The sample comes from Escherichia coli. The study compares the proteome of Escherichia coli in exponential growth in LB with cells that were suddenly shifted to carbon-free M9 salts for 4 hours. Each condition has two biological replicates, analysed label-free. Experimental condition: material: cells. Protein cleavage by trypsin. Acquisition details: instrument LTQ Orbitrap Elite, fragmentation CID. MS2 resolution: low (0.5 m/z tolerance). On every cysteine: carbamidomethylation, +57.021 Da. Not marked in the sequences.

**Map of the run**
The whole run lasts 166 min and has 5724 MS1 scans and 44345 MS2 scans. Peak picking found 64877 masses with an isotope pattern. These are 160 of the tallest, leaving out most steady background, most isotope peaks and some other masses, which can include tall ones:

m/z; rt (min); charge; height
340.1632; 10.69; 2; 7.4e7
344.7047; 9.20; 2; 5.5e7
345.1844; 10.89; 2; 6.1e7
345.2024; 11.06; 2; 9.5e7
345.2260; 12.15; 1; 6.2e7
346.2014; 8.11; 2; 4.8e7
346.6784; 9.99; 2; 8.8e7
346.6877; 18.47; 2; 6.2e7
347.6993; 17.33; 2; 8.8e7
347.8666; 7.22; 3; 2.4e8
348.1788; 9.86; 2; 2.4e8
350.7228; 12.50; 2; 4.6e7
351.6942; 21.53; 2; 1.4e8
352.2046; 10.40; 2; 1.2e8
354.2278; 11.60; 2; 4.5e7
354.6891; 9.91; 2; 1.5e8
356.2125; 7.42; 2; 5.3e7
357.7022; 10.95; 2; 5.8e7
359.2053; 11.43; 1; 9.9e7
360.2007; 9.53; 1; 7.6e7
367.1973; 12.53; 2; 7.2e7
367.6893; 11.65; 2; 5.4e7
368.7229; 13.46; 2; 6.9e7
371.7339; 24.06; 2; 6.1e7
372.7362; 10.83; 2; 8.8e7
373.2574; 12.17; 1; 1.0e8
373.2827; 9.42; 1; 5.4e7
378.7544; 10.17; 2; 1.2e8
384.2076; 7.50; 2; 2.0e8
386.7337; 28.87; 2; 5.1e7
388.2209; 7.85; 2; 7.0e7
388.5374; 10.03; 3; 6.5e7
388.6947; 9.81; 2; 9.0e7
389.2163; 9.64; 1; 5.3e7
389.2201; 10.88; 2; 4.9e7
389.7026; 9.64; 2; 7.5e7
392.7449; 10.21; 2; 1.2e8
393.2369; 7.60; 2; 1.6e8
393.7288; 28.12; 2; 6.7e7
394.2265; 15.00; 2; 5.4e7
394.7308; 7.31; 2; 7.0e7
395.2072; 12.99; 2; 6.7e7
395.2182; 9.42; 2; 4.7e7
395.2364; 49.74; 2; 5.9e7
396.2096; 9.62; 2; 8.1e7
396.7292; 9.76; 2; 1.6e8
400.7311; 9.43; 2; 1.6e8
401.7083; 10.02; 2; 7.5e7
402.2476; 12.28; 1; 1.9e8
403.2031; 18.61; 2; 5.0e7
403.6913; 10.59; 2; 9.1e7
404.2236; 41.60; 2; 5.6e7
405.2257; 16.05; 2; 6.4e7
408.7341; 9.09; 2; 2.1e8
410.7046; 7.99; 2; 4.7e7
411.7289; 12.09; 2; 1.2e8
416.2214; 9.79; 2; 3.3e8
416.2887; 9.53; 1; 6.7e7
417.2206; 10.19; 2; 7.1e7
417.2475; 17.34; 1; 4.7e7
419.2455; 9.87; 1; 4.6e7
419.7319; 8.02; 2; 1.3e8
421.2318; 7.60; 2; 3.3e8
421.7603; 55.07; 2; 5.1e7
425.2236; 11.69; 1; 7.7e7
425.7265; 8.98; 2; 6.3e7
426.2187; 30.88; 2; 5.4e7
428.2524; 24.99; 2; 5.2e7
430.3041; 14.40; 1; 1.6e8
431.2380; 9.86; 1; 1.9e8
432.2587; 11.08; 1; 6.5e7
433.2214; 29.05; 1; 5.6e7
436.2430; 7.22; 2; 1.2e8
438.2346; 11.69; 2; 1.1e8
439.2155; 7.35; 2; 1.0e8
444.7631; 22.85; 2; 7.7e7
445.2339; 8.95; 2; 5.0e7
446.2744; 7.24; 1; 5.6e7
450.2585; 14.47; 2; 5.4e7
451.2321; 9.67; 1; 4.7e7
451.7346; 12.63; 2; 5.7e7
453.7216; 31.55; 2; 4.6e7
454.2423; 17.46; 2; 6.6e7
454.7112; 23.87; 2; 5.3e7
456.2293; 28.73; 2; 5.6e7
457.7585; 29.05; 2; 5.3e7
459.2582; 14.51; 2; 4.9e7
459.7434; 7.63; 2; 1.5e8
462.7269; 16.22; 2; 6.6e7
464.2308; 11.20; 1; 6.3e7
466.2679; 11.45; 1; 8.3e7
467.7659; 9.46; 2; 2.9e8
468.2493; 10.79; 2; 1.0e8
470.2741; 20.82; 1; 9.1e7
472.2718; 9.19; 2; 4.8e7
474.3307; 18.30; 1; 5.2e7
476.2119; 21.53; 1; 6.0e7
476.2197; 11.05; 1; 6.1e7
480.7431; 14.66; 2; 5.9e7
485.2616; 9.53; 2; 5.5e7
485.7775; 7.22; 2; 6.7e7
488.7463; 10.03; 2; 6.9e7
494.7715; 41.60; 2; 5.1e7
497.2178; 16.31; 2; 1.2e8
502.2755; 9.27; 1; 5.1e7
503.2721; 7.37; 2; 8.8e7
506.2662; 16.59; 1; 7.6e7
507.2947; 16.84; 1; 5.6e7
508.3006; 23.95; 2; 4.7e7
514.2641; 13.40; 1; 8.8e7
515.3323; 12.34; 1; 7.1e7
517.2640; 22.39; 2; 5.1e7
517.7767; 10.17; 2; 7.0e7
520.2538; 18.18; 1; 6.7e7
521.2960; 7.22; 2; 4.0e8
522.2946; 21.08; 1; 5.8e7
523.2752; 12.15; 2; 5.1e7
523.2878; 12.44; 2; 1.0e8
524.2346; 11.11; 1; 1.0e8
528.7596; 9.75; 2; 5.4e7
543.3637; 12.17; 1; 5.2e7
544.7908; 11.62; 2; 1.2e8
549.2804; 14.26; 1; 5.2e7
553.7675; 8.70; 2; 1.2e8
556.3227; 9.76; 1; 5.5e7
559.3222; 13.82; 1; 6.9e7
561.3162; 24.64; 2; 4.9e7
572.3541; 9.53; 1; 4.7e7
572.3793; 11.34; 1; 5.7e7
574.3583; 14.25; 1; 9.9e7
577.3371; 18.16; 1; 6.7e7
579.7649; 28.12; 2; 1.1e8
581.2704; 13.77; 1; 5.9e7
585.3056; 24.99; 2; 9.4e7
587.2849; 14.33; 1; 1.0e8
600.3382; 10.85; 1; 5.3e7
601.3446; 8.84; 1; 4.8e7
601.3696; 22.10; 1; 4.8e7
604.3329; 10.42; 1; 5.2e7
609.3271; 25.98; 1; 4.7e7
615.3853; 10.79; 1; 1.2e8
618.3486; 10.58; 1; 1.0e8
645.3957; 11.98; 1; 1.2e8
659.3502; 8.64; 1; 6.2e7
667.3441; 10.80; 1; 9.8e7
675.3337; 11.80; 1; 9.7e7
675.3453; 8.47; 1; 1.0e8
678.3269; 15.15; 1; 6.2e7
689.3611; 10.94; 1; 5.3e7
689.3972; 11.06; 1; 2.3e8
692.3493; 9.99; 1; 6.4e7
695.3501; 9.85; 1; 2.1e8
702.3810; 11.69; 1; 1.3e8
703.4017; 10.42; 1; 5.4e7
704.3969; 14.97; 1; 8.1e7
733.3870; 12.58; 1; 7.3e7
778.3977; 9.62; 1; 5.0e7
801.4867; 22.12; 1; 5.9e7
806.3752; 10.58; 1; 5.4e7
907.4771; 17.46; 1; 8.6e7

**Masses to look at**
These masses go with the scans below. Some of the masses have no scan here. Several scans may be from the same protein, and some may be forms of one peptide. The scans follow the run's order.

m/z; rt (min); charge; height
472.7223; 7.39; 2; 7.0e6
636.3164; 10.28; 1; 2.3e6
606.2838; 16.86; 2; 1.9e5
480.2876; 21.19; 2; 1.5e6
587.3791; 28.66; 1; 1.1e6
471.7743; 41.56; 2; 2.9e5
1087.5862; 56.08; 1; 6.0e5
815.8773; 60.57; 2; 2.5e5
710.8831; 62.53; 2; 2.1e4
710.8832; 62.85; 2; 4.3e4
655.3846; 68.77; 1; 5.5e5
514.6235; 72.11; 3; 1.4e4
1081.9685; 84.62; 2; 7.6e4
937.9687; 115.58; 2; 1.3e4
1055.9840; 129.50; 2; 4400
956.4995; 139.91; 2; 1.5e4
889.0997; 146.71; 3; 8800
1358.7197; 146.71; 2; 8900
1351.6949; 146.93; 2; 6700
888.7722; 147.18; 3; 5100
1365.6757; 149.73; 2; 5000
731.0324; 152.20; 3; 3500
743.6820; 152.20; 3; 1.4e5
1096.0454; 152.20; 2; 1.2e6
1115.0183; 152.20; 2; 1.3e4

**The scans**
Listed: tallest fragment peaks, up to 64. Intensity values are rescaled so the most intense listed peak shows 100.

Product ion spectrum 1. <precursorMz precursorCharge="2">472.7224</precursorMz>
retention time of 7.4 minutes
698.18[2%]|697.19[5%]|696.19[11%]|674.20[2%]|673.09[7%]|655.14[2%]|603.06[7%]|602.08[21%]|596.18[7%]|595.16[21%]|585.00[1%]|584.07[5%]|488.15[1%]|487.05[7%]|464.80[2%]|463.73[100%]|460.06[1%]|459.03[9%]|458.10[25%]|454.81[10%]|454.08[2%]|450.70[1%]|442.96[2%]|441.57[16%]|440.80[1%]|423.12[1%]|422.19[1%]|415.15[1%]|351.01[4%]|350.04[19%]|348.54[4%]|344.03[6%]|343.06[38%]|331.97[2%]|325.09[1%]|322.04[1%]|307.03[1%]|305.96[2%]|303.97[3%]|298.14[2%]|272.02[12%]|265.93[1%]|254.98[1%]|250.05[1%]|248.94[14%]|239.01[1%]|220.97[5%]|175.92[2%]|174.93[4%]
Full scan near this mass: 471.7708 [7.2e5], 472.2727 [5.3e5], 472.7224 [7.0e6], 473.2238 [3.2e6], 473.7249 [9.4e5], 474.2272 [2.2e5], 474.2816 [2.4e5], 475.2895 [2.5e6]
Identified fragments: {"174.93": "y1 +R", "272.02": "y2 +P", "343.06": "y3 +A", "458.10": "y4 +D", "595.16": "y5 +H", "298.14": "y5++", "696.19": "y6 +T", "348.54": "y6++", "248.94": "b2 +[-17.0265]-QH", "350.04": "b3 +T", "487.05": "b4 +H", "602.08": "b5 +D", "673.09": "b6 +A", "584.07": "b5-H2O", "655.14": "b6-H2O", "220.97": "a2", "463.73": "precursor-H2O++", "351.01": "b3 isotope", "459.03": "y4 isotope", "488.15": "b4 isotope", "596.18": "y5 isotope", "603.06": "b5 isotope", "674.20": "b6 isotope", "697.19": "y6 isotope"}
Call: [-17.0265]-QHTHDAPR
ID confidence: firm
From: HTH-type transcriptional regulator IscR (iscR, P0AGL0)

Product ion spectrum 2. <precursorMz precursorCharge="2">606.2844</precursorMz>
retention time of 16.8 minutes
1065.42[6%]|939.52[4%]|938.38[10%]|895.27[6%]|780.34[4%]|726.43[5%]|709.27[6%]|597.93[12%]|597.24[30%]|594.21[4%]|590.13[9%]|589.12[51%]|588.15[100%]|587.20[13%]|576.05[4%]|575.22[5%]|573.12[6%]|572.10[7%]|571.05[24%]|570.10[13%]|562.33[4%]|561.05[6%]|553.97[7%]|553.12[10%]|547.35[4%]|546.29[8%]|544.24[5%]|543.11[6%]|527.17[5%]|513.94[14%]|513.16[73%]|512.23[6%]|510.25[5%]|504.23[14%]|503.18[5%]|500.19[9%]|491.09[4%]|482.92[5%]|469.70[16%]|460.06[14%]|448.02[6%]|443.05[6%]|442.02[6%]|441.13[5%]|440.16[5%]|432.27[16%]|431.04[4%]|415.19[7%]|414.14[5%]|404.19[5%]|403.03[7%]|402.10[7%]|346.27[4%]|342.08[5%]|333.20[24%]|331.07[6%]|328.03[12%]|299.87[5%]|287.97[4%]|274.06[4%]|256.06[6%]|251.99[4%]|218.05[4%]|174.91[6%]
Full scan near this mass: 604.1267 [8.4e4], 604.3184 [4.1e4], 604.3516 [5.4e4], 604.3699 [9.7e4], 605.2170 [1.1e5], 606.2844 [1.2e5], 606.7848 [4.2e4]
Identified fragments: {"218.05": "y2 +AK", "331.07": "y3 +L", "460.06": "y4 +E", "589.12": "y5 +E", "938.38": "y8 +PDH", "469.70": "y8++", "513.16": "y9++ +S", "274.06": "b3 +ADS", "1065.42": "b10", "442.02": "y4-H2O", "443.05": "y4-NH3", "709.27": "y6-NH3", "504.23": "y9-H2O++", "256.06": "b3-H2O", "571.05": "y10++ or y5-H2O", "597.24": "precursor-H2O++", "597.93": "precursor-NH3++", "590.13": "y5 isotope", "939.52": "y8 isotope"}
Call: ADSPDHEELAK
ID confidence: firm
From: Type IV methyl-directed restriction enzyme EcoKMrr (mrr, P24202)

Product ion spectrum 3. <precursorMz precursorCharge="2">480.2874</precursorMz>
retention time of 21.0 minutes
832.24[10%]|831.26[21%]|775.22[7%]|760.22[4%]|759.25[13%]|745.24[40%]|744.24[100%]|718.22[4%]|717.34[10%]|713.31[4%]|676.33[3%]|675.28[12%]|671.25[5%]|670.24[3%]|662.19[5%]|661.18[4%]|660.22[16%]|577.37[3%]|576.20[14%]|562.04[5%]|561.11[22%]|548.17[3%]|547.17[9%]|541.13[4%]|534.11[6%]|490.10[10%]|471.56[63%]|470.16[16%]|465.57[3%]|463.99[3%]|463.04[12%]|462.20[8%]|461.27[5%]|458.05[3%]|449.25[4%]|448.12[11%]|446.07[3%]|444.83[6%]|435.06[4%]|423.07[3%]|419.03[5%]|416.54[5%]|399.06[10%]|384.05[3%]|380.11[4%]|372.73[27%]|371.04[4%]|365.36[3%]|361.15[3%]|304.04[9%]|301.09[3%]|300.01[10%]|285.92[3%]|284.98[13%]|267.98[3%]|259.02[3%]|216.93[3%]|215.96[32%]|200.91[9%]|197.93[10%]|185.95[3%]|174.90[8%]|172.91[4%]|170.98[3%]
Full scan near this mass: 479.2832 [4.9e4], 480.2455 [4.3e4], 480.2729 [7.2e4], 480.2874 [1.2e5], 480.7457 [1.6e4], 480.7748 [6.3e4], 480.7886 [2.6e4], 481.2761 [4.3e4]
Identified fragments: {"174.90": "y1 +R", "361.15": "y3 +SV", "448.12": "y4 +S", "547.17": "y5 +V", "660.22": "y6 +L", "717.34": "y7 +G", "831.26": "y8 +N", "300.01": "b3 +KNG", "471.56": "precursor-H2O++", "449.25": "y4 isotope", "548.17": "y5 isotope", "661.18": "y6 isotope", "718.22": "y7 isotope", "832.24": "y8 isotope"}
Call: KNGLVSSVR
ID confidence: firm
From: HTH-type transcriptional regulator IscR (iscR, P0AGL0)

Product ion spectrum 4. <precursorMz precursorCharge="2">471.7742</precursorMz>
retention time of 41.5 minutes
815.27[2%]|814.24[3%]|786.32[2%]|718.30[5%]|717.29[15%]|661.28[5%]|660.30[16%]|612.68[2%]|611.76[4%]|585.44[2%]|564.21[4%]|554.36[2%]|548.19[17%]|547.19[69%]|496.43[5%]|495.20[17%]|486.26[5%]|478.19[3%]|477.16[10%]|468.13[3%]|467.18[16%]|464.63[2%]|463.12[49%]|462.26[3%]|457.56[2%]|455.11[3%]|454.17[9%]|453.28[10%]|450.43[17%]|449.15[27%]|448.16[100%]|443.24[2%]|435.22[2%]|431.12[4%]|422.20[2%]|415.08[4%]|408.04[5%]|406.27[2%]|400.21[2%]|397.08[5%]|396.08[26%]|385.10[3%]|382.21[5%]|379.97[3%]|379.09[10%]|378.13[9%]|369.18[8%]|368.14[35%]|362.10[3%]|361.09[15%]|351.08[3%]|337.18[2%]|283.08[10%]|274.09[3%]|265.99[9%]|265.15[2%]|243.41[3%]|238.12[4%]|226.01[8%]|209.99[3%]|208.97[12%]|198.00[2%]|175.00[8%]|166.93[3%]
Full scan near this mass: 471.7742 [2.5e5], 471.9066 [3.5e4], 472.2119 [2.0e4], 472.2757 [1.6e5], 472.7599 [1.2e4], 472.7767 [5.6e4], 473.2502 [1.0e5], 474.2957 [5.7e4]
Identified fragments: {"175.00": "y1 +R", "274.09": "y2 +V", "361.09": "y3 +S", "448.16": "y4 +S", "547.19": "y5 +V", "660.30": "y6 +L", "717.29": "y7 +G", "226.01": "b2 +KN[-17.0265]", "283.08": "b3 +G", "396.08": "b4 +L", "495.20": "b5 +V", "431.12": "y4-NH3", "208.97": "b2-NH3", "265.99": "b3-NH3", "378.13": "b4-H2O", "379.09": "b4-NH3", "477.16": "b5-H2O", "564.21": "b6-H2O", "198.00": "a2", "368.14": "a4", "467.18": "a5", "463.12": "precursor-H2O++", "362.10": "y3 isotope", "379.97": "b4-NH3 isotope", "397.08": "b4 isotope", "449.15": "y4 isotope", "548.19": "y5 isotope", "661.28": "y6 isotope", "718.30": "y7 isotope"}
Call: KN[-17.0265]GLVSSVR
ID confidence: tentative
From: HTH-type transcriptional regulator IscR (iscR, P0AGL0), if the peptide is right

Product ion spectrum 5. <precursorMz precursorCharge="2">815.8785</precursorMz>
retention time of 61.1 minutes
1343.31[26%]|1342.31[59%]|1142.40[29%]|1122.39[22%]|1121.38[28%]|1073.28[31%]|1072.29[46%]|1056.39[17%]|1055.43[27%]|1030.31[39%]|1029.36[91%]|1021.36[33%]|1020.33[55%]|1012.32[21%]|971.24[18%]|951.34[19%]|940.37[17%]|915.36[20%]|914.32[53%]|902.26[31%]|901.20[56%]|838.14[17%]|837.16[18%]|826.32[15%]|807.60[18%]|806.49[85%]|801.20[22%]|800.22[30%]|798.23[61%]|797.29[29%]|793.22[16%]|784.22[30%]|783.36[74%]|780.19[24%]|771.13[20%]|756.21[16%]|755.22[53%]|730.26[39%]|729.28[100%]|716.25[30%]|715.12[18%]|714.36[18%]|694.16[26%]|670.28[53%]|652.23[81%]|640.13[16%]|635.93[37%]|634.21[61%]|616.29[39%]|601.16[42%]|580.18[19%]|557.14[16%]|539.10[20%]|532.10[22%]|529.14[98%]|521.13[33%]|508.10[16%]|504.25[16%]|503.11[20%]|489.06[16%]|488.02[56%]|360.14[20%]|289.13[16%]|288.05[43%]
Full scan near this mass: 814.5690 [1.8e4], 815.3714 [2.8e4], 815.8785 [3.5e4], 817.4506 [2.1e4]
Identified fragments: {"288.05": "y2 +IR", "580.18": "y4 +EY", "971.24": "y7 +EM[+15.9949]D", "1072.29": "y8 +T", "714.36": "y11++ +NLK", "1342.31": "b11", "771.13": "b7-NH3", "806.49": "precursor-H2O++", "1073.28": "y8 isotope", "1343.31": "b11 isotope"}
Call: SDNLKTEM[+15.9949]DEYIR as its M+1 isotope
ID confidence: speculative
Also possible: MIEDYASVM[+15.9949]ADTIR (speculative)
More than one peptide fits the precursor and some of the fragments.
From: PTS system glucose-specific EIICB component (ptsG, P69788), if the peptide is right

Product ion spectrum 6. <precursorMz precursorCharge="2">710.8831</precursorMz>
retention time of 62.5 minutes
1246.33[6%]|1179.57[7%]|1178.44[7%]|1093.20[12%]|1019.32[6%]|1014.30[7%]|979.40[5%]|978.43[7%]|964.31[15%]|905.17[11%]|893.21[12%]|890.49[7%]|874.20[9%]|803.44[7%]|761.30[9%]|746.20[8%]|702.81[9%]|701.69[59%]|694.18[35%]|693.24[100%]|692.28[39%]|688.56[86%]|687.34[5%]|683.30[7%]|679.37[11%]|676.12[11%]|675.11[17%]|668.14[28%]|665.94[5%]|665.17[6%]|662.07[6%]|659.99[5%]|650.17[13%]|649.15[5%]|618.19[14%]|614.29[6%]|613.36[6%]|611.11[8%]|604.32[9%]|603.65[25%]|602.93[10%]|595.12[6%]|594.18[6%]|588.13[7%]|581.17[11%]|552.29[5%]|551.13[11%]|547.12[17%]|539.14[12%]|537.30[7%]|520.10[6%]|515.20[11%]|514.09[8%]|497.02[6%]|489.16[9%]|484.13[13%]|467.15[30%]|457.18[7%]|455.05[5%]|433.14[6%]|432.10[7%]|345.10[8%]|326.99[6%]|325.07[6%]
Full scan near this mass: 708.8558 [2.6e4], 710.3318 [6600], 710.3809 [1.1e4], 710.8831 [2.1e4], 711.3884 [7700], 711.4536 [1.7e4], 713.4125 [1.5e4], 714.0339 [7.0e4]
Identified fragments: {"345.10": "y3 +GLR", "746.20": "y7", "803.44": "y8 +G", "618.19": "b5", "675.11": "b6 +G", "890.49": "b8 +SK", "457.18": "y4-NH3", "701.69": "precursor-H2O++"}
Call: IKFNDGSKGEGLR
ID confidence: good
From: Uncharacterized protein (AU473_21305, A0AAN1AJI7)

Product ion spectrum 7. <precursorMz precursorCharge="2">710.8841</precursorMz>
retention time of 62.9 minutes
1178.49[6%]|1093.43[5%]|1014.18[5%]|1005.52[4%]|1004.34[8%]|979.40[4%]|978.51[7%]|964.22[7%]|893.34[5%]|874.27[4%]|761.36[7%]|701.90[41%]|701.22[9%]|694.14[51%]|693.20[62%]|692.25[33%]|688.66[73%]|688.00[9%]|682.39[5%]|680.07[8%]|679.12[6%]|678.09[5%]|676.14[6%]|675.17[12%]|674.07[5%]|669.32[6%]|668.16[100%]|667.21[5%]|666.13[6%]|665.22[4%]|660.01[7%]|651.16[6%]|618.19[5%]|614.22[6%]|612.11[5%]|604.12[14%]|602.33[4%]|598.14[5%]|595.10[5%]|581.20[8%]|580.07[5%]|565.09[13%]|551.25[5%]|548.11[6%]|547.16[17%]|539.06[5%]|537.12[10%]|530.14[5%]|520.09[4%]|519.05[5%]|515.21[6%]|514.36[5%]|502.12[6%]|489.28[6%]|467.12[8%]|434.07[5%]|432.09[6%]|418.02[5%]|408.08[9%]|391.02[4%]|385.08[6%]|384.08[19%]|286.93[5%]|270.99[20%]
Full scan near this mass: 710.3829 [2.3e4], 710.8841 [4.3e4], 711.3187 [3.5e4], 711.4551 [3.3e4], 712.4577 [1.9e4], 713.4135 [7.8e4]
Identified fragments: {"618.19": "b5", "675.17": "b6 +G", "270.99": "y2-NH3", "701.90": "precursor-H2O++", "676.14": "b6 isotope"}
Call: IKFNDGSKGEGLR
ID confidence: tentative
From: Uncharacterized protein (AU473_21305, A0AAN1AJI7), if the peptide is right

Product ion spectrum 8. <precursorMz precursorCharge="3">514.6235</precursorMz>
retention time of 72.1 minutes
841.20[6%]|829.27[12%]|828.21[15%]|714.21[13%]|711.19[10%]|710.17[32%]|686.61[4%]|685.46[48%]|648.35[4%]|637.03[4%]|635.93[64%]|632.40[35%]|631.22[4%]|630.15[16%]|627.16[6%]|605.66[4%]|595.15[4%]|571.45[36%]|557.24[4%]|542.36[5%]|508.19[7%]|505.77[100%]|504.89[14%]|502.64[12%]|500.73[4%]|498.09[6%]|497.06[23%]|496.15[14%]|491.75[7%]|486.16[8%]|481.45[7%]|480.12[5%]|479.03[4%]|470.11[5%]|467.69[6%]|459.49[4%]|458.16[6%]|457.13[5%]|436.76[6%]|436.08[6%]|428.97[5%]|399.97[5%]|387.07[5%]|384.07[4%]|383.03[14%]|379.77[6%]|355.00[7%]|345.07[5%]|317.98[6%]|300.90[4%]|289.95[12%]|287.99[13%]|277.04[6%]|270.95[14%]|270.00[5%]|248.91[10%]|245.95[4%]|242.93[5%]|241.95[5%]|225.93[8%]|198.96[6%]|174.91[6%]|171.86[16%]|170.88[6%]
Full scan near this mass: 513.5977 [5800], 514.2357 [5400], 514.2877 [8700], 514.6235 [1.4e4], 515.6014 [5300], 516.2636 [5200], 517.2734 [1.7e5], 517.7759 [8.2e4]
Identified fragments: {"174.91": "y1 +R", "245.95": "y2 +A", "345.07": "y3 +V", "458.16": "y4 +L", "630.15": "y6 +GD", "379.77": "y7++ +K", "436.08": "y8++ +L", "571.45": "y11++ +NGV", "635.93": "y12++ +E", "685.46": "y13++ +V", "171.86": "b2 +GN", "270.95": "b3 +V", "399.97": "b4 +E", "648.35": "b13++", "496.15": "b5-H2O", "497.06": "b5-NH3", "383.03": "b4-NH3 or b8-H2O++", "498.09": "b5-NH3 isotope", "631.22": "y6 isotope"}
Call: GNVENGVLKGDLVAR as its M+1 isotope
ID confidence: firm
From: D-alanyl-D-alanine carboxypeptidase DacB (dacB, P24228)

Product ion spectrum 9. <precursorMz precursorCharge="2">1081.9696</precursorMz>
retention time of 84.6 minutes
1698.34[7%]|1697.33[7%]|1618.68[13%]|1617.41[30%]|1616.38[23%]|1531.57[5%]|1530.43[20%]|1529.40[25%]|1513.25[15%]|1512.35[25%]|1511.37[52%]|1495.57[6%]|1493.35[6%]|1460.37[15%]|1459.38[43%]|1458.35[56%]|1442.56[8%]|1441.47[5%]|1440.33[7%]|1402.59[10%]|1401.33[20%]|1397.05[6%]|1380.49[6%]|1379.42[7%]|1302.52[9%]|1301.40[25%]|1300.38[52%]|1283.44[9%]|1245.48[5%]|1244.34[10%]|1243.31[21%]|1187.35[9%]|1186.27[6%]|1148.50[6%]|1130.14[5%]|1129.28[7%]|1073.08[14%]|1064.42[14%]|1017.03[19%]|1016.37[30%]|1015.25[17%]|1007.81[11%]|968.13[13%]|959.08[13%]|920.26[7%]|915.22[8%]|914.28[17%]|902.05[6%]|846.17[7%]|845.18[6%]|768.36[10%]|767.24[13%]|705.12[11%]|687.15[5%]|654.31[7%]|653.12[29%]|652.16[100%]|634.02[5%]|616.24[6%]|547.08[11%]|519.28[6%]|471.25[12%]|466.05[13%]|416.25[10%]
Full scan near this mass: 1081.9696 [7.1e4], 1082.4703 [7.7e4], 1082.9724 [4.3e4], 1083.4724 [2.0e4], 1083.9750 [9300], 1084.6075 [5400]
Identified fragments: {"466.05": "y3 +YQR", "652.16": "y5 +GE", "767.24": "y6 +D", "914.28": "y7 +F", "1015.25": "y8 +T", "1129.28": "y9 +N", "1186.27": "y10 +G", "1243.31": "y11 +G", "1300.38": "y12 +G", "1401.33": "y13 +T", "1458.35": "y14 +G", "1529.40": "y15 +A", "1616.38": "y16 +S", "968.13": "y20++", "1016.37": "y21++ +P", "547.08": "b6", "705.12": "b8 +SA", "920.26": "b11 +GTG", "1148.50": "b14 +GGN", "1511.37": "b17 +TFD", "1697.33": "b19 +GE", "1440.33": "y14-H2O", "616.24": "b7-H2O", "687.15": "b8-H2O", "845.18": "b10-H2O", "846.17": "b10-NH3", "1379.42": "b16-NH3", "1493.35": "b17-H2O", "959.08": "b12-H2O or y20-H2O++", "1073.08": "precursor-H2O++", "653.12": "y5 isotope", "915.22": "y7 isotope", "1244.34": "y11 isotope", "1301.40": "y12 isotope", "1380.49": "b16-NH3 isotope", "1459.38": "y14 isotope", "1512.35": "b17 isotope", "1530.43": "y15 isotope", "1698.34": "b19 isotope"}
Call: MPGGGFSAGTGGGNTFDGEYQR
ID confidence: firm
From: UPF0716 protein FxsA (fxsA, P37147)

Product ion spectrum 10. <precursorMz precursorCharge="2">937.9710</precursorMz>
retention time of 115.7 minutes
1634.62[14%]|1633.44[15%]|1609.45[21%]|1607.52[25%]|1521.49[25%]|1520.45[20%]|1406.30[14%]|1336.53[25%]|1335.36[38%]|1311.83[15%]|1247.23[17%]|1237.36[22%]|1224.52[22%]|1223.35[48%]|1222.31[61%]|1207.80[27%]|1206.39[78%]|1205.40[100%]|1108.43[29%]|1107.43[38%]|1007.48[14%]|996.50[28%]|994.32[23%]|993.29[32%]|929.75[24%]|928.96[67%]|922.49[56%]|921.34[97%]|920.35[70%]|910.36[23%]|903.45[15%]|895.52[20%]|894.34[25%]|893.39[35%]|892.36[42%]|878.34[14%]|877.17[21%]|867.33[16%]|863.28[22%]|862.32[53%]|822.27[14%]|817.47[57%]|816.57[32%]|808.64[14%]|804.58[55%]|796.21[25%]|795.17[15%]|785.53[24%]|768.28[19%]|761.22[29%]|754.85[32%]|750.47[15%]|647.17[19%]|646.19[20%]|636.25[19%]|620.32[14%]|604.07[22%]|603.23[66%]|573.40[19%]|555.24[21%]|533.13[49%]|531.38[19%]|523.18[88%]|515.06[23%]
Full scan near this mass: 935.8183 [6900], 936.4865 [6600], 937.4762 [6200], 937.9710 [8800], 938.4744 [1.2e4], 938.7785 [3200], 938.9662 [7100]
Identified fragments: {"533.13": "y4", "646.19": "y5 +I", "761.22": "y6 +D", "862.32": "y7 +T", "993.29": "y8 +M", "1107.43": "y9 +N", "1222.31": "y10 +D", "1335.36": "y11 +I", "1520.45": "y13 +NA", "817.47": "y14++ +I", "768.28": "b7", "515.06": "y4-H2O", "523.18": "b5-NH3", "636.25": "b6-NH3", "928.96": "precursor-H2O++", "863.28": "y7 isotope", "994.32": "y8 isotope", "1108.43": "y9 isotope", "1223.35": "y10 isotope", "1336.53": "y11 isotope"}
Call: QIINAIDNMTDIEQEK
ID confidence: firm
From: Uncharacterized protein YfeD (yfeD, P27238)

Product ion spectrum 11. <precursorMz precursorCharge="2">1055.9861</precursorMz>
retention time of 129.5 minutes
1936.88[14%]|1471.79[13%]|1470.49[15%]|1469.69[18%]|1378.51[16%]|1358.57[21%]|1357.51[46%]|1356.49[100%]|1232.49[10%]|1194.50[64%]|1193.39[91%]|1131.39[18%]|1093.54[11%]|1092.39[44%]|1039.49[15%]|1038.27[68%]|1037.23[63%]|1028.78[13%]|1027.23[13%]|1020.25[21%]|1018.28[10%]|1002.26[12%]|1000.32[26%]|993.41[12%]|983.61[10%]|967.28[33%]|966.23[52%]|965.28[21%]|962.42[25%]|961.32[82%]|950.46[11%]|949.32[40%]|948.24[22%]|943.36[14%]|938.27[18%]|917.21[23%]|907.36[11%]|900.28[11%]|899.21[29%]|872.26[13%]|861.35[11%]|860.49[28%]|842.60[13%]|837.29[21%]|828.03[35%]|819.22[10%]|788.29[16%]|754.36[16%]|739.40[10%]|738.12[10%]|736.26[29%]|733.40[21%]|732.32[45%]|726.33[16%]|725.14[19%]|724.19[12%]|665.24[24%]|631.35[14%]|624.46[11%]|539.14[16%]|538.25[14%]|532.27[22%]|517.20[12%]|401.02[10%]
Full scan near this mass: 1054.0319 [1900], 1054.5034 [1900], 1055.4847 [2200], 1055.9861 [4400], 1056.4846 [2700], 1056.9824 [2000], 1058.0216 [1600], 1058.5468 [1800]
Identified fragments: {"401.02": "y3 +LLR", "631.35": "y5 +DD", "732.32": "y6 +T", "961.32": "y8 +TQ", "1092.39": "y9 +M", "1193.39": "y10 +T", "1356.49": "y11 +Y", "1469.69": "y12 +L", "917.21": "b7", "1018.28": "b8 +T", "1378.51": "b11 +MTQ", "943.36": "y8-H2O", "736.26": "b6-H2O", "899.21": "b7-H2O", "1000.32": "b8-H2O", "1131.39": "b9-H2O", "733.40": "y6 isotope", "900.28": "b7-H2O isotope", "962.42": "y8 isotope", "1093.54": "y9 isotope", "1194.50": "y10 isotope", "1357.51": "y11 isotope", "1470.49": "y12 isotope"}
Call: ETSCYLYTMTQTDDLLR as its M+1 isotope
ID confidence: firm
From: Phosphoethanolamine transferase OpgE (opgE, P75785)

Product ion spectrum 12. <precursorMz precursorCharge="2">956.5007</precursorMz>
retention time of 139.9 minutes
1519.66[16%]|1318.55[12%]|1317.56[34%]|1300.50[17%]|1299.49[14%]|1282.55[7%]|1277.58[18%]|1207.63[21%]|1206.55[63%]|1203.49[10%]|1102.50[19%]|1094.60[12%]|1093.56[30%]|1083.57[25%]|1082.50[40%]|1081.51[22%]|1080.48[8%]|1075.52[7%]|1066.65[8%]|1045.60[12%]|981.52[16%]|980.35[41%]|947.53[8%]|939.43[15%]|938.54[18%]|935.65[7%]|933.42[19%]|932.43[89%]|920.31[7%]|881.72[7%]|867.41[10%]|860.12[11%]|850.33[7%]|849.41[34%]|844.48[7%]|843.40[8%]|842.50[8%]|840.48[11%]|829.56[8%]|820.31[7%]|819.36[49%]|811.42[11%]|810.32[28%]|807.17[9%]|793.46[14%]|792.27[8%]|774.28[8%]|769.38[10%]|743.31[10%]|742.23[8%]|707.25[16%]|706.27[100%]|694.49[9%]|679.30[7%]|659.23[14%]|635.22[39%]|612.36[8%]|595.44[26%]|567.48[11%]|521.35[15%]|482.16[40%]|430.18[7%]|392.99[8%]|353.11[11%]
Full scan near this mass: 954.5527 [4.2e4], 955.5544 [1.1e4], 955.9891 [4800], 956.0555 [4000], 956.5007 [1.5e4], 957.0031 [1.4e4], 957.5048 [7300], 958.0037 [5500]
Identified fragments: {"392.99": "y3 +DMK", "635.22": "y6 +NGA", "706.27": "y7 +A", "819.36": "y8 +I", "932.43": "y9 +L", "1045.60": "y10 +I", "1102.50": "y11 +G", "1203.49": "y12 +T", "1317.56": "y13 +N", "659.23": "y13++", "353.11": "b3 +[-17.0265]-QIQ", "482.16": "b4 +E", "810.32": "b7 +INT", "867.41": "b8 +G", "980.35": "b9 +I", "1093.56": "b10 +L", "1206.55": "b11 +I", "1277.58": "b12 +A", "1519.66": "b15 +NGA", "1300.50": "y13-NH3", "792.27": "b7-H2O", "849.41": "b8-H2O", "1075.52": "b10-H2O", "947.53": "precursor-H2O++", "707.25": "y7 isotope", "811.42": "b7 isotope", "820.31": "y8 isotope", "933.42": "y9 isotope", "981.52": "b9 isotope", "1094.60": "b10 isotope", "1207.63": "b11 isotope", "1318.55": "y13 isotope"}
Call: [-17.0265]-QIQEINTGILIANGADMK
ID confidence: firm
From: Bifunctional protein GlmU (glmU, P0ACC8)

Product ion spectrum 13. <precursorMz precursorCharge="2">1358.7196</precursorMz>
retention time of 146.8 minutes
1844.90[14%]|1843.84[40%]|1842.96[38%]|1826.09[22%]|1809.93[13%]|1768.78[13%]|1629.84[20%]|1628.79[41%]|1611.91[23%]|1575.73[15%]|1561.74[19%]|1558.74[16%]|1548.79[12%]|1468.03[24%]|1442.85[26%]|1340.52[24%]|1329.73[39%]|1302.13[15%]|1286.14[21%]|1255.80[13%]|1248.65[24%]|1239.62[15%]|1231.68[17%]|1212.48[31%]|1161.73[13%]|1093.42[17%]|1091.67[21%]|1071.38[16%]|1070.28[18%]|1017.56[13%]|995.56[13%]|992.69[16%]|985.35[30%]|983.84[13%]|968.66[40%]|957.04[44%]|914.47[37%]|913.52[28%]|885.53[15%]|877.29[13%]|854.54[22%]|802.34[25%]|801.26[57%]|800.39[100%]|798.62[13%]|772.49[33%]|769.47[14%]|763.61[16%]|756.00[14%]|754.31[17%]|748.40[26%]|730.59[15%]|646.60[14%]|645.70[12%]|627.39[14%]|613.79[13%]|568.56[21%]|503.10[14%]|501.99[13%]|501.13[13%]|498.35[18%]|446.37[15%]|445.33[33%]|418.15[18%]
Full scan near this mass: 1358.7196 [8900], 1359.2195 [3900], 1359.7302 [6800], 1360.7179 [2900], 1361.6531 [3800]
Identified fragments: {"418.15": "y4", "1329.73": "y12", "1442.85": "y13 +L", "1628.79": "y15 +GE", "1842.96": "y17 +TL", "1302.13": "y24++", "1629.84": "y15 isotope", "1843.84": "y17 isotope"}
Call: LTGFLN[+0.9840]NITLGELVNNQEVLDVSGR
ID confidence: speculative
Also possible: LTGFLNN[+0.9840]ITLGELVNNQEVLDVSGR (speculative)
Positional isomers that this scan does not fully resolve.
From: HTH-type transcriptional regulator IscR (iscR, P0AGL0), if the peptide is right

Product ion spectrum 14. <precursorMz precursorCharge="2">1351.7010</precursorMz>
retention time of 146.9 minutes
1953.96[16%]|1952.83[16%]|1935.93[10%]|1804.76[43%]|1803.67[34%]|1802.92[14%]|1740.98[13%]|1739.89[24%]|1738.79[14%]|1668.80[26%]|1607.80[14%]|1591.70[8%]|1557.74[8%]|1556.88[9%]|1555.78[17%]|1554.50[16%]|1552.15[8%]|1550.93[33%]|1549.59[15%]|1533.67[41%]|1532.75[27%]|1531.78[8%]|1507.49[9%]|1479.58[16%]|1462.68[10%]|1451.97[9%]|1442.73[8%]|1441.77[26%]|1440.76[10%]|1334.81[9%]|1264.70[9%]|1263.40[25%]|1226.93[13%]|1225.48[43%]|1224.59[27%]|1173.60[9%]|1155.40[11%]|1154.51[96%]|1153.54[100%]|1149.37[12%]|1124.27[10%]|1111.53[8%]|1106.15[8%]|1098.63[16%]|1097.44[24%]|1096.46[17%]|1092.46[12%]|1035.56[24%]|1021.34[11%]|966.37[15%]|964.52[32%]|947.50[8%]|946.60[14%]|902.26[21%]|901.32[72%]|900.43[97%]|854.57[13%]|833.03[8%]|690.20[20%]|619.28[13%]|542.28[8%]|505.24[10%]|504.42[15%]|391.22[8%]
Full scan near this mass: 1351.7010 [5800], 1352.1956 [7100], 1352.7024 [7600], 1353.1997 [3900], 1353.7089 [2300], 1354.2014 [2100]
Identified fragments: {"391.22": "y3 +SER", "504.42": "y4 +I", "690.20": "y6 +AD", "900.43": "y8 +PL", "1096.46": "y10 +PV", "1153.54": "y11 +G", "1224.59": "y12 +A", "1440.76": "y14 +SE", "1554.50": "y15 +N", "1738.79": "y17 +AL", "1952.83": "y19 +DV", "964.52": "b9", "1035.56": "b10 +A", "1549.59": "b15", "1802.92": "b18 +GPV", "1935.93": "y19-NH3", "1531.78": "b15-H2O", "1532.75": "b15-NH3", "619.28": "y5 or b6-H2O", "901.32": "y8 isotope", "1953.96": "y19 isotope"}
Call: YAVTAMLDVALNSEAGPVPLADISER
ID confidence: firm
From: HTH-type transcriptional regulator IscR (iscR, P0AGL0)

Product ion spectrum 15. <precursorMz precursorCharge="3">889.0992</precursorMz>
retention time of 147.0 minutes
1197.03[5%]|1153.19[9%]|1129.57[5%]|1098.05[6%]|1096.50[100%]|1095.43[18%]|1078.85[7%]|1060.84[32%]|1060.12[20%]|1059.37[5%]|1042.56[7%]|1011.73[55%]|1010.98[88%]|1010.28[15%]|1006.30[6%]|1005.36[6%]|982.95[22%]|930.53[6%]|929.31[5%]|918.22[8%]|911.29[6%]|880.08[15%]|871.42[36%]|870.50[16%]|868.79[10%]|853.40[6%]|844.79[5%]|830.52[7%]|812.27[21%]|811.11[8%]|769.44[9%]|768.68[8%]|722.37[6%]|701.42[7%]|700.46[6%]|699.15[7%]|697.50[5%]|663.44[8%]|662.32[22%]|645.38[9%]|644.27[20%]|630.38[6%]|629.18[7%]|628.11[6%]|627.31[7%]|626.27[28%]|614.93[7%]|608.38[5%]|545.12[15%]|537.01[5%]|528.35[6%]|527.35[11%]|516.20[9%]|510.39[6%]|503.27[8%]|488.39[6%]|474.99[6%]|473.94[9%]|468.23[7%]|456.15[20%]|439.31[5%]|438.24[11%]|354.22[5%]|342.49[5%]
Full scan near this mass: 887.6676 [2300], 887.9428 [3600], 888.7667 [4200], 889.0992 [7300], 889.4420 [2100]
Identified fragments: {"868.79": "y16++", "982.95": "y18++ +EV", "1010.98": "y19++ +G", "1060.84": "y20++ +V", "1096.50": "y21++ +A", "1153.19": "y22++ +I", "473.94": "b5", "545.12": "b6 +A", "644.27": "b7 +V", "701.42": "b8 +G", "929.31": "b10 +EV", "1042.56": "b11 +I", "1129.57": "b12 +S", "456.15": "b5-H2O", "911.29": "b10-H2O", "626.27": "b7-H2O or y11++", "812.27": "y15++ or b9-H2O", "645.38": "b7 isotope"}
Call: DASSIAVGEVISAVDESVDATRCQ[+0.9840]GK
ID confidence: fair
From: HTH-type transcriptional regulator IscR (iscR, P0AGL0), if the peptide is right

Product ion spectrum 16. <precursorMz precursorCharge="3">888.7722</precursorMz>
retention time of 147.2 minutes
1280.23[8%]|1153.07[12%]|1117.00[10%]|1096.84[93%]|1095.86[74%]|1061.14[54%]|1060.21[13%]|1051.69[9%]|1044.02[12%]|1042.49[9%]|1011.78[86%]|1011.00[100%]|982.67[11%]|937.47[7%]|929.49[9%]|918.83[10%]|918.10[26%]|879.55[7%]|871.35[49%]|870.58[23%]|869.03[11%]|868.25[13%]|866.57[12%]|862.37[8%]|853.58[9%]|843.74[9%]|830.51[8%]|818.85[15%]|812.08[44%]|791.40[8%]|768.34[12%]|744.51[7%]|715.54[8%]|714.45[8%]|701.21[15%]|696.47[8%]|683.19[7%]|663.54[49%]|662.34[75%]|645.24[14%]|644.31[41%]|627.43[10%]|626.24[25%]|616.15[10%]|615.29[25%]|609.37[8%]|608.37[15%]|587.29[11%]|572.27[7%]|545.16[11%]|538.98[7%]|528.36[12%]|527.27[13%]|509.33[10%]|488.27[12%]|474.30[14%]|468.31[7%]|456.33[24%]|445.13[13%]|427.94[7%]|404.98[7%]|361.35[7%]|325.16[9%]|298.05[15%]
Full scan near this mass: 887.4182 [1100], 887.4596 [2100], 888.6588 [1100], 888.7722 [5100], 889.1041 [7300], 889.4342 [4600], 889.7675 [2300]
Identified fragments: {"468.31": "y8++", "768.34": "y14++", "812.08": "y15++ +S", "918.10": "y17++ +VI", "982.67": "y18++ +E", "1011.00": "y19++ +G", "1095.86": "y21++ +AV", "1153.07": "y22++ +I", "361.35": "b4", "474.30": "b5 +I", "545.16": "b6 +A", "644.31": "b7 +V", "701.21": "b8 +G", "830.51": "b9 +E", "929.49": "b10 +V", "1042.49": "b11 +I", "1051.69": "y20-H2O++", "527.27": "b6-H2O", "626.24": "b7-H2O or y11++", "645.24": "b7 isotope"}
Call: DASSIAVGEVISAVDESVDATRCQGK
ID confidence: firm
From: HTH-type transcriptional regulator IscR (iscR, P0AGL0)

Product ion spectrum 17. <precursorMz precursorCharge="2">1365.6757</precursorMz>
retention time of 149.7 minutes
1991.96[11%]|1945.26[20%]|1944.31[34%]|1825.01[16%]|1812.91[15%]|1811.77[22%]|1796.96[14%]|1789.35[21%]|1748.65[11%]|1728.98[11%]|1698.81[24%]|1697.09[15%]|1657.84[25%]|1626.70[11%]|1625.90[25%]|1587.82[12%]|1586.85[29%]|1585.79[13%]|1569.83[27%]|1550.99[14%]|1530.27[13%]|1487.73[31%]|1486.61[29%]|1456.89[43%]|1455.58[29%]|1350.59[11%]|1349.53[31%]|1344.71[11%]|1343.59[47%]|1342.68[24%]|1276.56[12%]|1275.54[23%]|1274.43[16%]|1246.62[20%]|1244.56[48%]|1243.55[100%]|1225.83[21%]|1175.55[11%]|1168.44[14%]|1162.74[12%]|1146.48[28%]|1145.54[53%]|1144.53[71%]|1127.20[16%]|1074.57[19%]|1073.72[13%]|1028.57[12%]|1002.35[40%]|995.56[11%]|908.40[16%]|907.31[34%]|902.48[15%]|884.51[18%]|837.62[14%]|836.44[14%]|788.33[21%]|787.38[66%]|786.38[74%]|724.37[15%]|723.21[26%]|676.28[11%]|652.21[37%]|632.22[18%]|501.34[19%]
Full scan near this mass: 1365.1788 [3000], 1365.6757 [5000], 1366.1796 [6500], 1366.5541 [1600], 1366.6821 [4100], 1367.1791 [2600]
Identified fragments: {"501.34": "y4", "632.22": "y5 +M", "786.38": "y7 +GP", "1002.35": "y9 +TD", "1144.53": "y11 +AA", "1243.55": "y12 +V", "1342.68": "y13 +V", "1274.43": "b13", "1486.61": "b15 +LV", "1585.79": "b16 +V", "1246.62": "a13", "1145.54": "y11 isotope", "1244.56": "y12 isotope", "1487.73": "b15 isotope"}
Call: NMITGAAQMDGAILVVAATDGPMPQTR as its M+1 isotope
ID confidence: good
From: Elongation factor Tu (tufA, P0A6N3)

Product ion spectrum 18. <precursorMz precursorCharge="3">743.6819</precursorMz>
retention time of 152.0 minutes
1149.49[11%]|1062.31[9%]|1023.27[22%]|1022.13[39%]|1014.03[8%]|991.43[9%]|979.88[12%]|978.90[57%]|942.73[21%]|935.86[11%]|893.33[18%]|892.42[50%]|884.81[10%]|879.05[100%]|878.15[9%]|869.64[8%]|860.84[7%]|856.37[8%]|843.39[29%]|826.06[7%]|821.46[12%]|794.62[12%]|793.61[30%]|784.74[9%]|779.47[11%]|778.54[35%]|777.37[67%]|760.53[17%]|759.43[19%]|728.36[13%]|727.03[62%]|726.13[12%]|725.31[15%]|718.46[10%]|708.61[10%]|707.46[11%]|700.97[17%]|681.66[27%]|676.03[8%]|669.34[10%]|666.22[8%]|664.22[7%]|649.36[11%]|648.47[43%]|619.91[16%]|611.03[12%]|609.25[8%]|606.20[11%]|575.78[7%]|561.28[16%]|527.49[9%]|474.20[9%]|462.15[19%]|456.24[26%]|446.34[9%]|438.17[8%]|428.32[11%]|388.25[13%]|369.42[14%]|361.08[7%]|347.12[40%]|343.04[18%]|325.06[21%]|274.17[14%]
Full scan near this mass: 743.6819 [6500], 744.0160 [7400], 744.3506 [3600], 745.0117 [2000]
Against scan 16, the neutral mass is about 435.27 Da lighter. Recurring here: that scan's b4 and b5. Moved by the same mass, divided by the ion's charge: scan 16's y19++ to 793.61 (y15++ here).
Identified fragments: {"347.12": "y3 +ATR", "462.15": "y4 +D", "561.28": "y5 +V", "648.47": "y6 +S", "777.37": "y7 +E", "892.42": "y8 +D", "991.43": "y9 +V", "1062.31": "y10 +A", "1149.49": "y11 +S", "681.66": "y13++ +VI", "793.61": "y15++ +GE[+37.9469]", "978.90": "y19++", "1022.13": "y20++ +S", "274.17": "b3 +DAS", "361.08": "b4 +S", "474.20": "b5 +I", "619.91": "b13++", "669.34": "b14++ +V", "727.03": "b15++ +D", "759.43": "y7-H2O", "343.04": "b4-H2O", "456.24": "b5-H2O", "826.06": "b17-H2O++", "649.36": "y6 isotope", "778.54": "y7 isotope", "893.33": "y8 isotope"}
Call: DASSIAVGEVISAVDESVDATR plus a calcium ion in place of two protons (+37.947 Da), site not determined
ID confidence: good
From: HTH-type transcriptional regulator IscR (iscR, P0AGL0)

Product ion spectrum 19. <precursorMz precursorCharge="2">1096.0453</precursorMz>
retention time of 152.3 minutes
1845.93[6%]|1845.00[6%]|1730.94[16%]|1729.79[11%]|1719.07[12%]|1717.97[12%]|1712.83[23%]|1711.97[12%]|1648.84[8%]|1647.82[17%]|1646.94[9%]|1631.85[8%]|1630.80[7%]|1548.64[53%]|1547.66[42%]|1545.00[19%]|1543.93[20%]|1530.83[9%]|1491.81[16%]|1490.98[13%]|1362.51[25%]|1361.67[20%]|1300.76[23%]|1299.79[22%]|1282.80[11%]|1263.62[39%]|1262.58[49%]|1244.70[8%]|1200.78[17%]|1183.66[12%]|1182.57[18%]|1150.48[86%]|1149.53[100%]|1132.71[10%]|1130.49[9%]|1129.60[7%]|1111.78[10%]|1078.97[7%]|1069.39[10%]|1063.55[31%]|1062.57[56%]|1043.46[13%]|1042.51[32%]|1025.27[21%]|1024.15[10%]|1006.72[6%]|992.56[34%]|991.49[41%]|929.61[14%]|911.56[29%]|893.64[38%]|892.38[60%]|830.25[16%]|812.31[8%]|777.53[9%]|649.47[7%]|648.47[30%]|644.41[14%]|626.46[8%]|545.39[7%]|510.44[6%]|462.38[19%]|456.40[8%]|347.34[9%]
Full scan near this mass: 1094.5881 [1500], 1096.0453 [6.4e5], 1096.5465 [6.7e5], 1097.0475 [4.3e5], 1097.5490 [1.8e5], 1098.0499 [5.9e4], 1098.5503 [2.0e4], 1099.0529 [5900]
Relative to scan 18, the neutral mass is about 37.95 Da lighter. Shared peaks include scan 18's y3, y4, y6, y7, y8, y9, y10 and y11.
Identified fragments: {"347.34": "y3 +ATR", "462.38": "y4 +D", "648.47": "y6 +SV", "777.53": "y7 +E", "892.38": "y8 +D", "991.49": "y9 +V", "1062.57": "y10 +A", "1149.53": "y11 +S", "1262.58": "y12 +I", "1361.67": "y13 +V", "1490.98": "y14 +E", "1547.66": "y15 +G", "1646.94": "y16 +V", "1717.97": "y17 +A", "545.39": "b6", "644.41": "b7 +V", "830.25": "b9 +GE", "929.61": "b10 +V", "1042.51": "b11 +I", "1129.60": "b12 +S", "1200.78": "b13 +A", "1299.79": "b14 +V", "1543.93": "b16 +DE", "1630.80": "b17 +S", "1729.79": "b18 +V", "1845.00": "b19 +D", "1244.70": "y12-H2O", "1530.83": "y15-NH3", "456.40": "b5-H2O", "626.46": "b7-H2O", "812.31": "b9-H2O", "911.56": "b10-H2O", "1182.57": "b13-H2O", "1711.97": "b18-H2O", "649.47": "y6 isotope", "1043.46": "b11 isotope", "1063.55": "y10 isotope", "1150.48": "y11 isotope", "1183.66": "b13-H2O isotope", "1263.62": "y12 isotope", "1545.00": "b16 isotope", "1631.85": "b17 isotope", "1719.07": "y17 isotope", "1845.93": "b19 isotope"}
Call: DASSIAVGEVISAVDESVDATR
ID confidence: firm
From: HTH-type transcriptional regulator IscR (iscR, P0AGL0)

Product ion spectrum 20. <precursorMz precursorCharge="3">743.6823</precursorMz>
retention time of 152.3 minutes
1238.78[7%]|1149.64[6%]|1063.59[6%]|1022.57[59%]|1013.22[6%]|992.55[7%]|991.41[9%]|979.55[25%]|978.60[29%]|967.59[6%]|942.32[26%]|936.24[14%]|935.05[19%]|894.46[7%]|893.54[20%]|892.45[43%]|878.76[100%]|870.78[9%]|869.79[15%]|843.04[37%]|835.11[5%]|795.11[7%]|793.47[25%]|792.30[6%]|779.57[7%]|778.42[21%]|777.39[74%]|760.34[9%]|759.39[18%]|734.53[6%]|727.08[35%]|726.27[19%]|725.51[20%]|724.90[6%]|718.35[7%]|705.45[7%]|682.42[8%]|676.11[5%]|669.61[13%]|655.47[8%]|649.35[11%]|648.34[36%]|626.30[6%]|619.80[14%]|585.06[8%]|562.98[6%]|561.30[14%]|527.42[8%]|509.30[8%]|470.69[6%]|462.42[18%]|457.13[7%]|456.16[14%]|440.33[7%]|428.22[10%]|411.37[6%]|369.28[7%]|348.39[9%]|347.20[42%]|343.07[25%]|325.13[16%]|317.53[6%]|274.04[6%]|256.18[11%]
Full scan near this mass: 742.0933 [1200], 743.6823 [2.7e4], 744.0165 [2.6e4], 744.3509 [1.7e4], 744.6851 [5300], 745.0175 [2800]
The same precursor as scan 18 and at about the same time. The peaks in common include scan 18's y5, y6, y7, y8, y9, y11, y15++ and y19++.
Identified fragments: {"347.20": "y3 +ATR", "561.30": "y5 +VD", "648.34": "y6 +S", "777.39": "y7 +E", "892.45": "y8 +D", "991.41": "y9 +V", "1149.64": "y11 +SA", "793.47": "y15++", "843.04": "y16++ +V", "878.76": "y17++ +A", "935.05": "y18++ +I", "978.60": "y19++ +S", "274.04": "b3 +DAS", "619.80": "b13++", "669.61": "b14++ +V", "727.08": "b15++ +D", "835.11": "b17++ +ES", "942.32": "b19++ +VD", "759.39": "y7-H2O", "256.18": "b3-H2O", "343.07": "b4-H2O", "456.16": "b5-H2O", "626.30": "b7-H2O", "649.35": "y6 isotope", "778.42": "y7 isotope", "893.54": "y8 isotope", "992.55": "y9 isotope"}
Call: DASSIAVGEVISAVDESVDATR with a calcium ion in place of two protons (+37.947 Da) (unlocalised)
ID confidence: good
From: HTH-type transcriptional regulator IscR (iscR, P0AGL0)

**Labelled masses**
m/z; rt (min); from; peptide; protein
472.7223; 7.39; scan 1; [-17.0265]-QHTHDAPR; iscR
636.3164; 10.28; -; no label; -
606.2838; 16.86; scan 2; ADSPDHEELAK; mrr
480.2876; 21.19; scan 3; KNGLVSSVR; iscR
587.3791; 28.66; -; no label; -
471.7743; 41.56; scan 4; KN[-17.0265]GLVSSVR (only a guess); iscR, if the peptide is right
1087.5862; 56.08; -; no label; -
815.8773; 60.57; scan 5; SDNLKTEM[+15.9949]DEYIR as its M+1 isotope (only a guess); ptsG, if the peptide is right
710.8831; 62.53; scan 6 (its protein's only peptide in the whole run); IKFNDGSKGEGLR; Uncharacterized protein (A0AAN1AJI7) (rests on one peptide)
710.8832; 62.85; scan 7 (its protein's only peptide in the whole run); IKFNDGSKGEGLR (only a guess); Uncharacterized protein (A0AAN1AJI7), if the peptide is right (rests on one peptide)
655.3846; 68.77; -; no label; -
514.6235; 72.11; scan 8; GNVENGVLKGDLVAR as its M+1 isotope; dacB
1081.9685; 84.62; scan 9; MPGGGFSAGTGGGNTFDGEYQR; fxsA
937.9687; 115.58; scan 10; QIINAIDNMTDIEQEK; yfeD
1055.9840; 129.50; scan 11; ETSCYLYTMTQTDDLLR as its M+1 isotope; opgE
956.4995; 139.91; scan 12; [-17.0265]-QIQEINTGILIANGADMK; glmU
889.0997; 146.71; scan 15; DASSIAVGEVISAVDESVDATRCQ[+0.9840]GK (uncertain); iscR, if the peptide is right
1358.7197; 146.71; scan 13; LTGFLN[+0.9840]NITLGELVNNQEVLDVSGR (only a guess); iscR, if the peptide is right
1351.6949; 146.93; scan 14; YAVTAMLDVALNSEAGPVPLADISER; iscR
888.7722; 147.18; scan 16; DASSIAVGEVISAVDESVDATRCQGK; iscR
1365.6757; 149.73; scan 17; NMITGAAQMDGAILVVAATDGPMPQTR as its M+1 isotope; tufA
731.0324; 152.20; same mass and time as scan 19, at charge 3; DASSIAVGEVISAVDESVDATR; iscR
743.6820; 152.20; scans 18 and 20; DASSIAVGEVISAVDESVDATR + a calcium ion in place of two protons (+37.947 Da) (site open); iscR
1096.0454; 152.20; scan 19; DASSIAVGEVISAVDESVDATR; iscR
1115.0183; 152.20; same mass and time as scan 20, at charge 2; DASSIAVGEVISAVDESVDATR with a calcium ion in place of two protons (+37.947 Da); the site is not settled; iscR

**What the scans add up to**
- Scans 1, 3, 14, 16, 18, 19 and 20: 5 peptides of HTH-type transcriptional regulator IscR (iscR, P0AGL0). These scans cover residues 9-34, 51-59, 70-95 and 142-149 of its 162 residues. Scans 4, 13 and 15 may belong here too.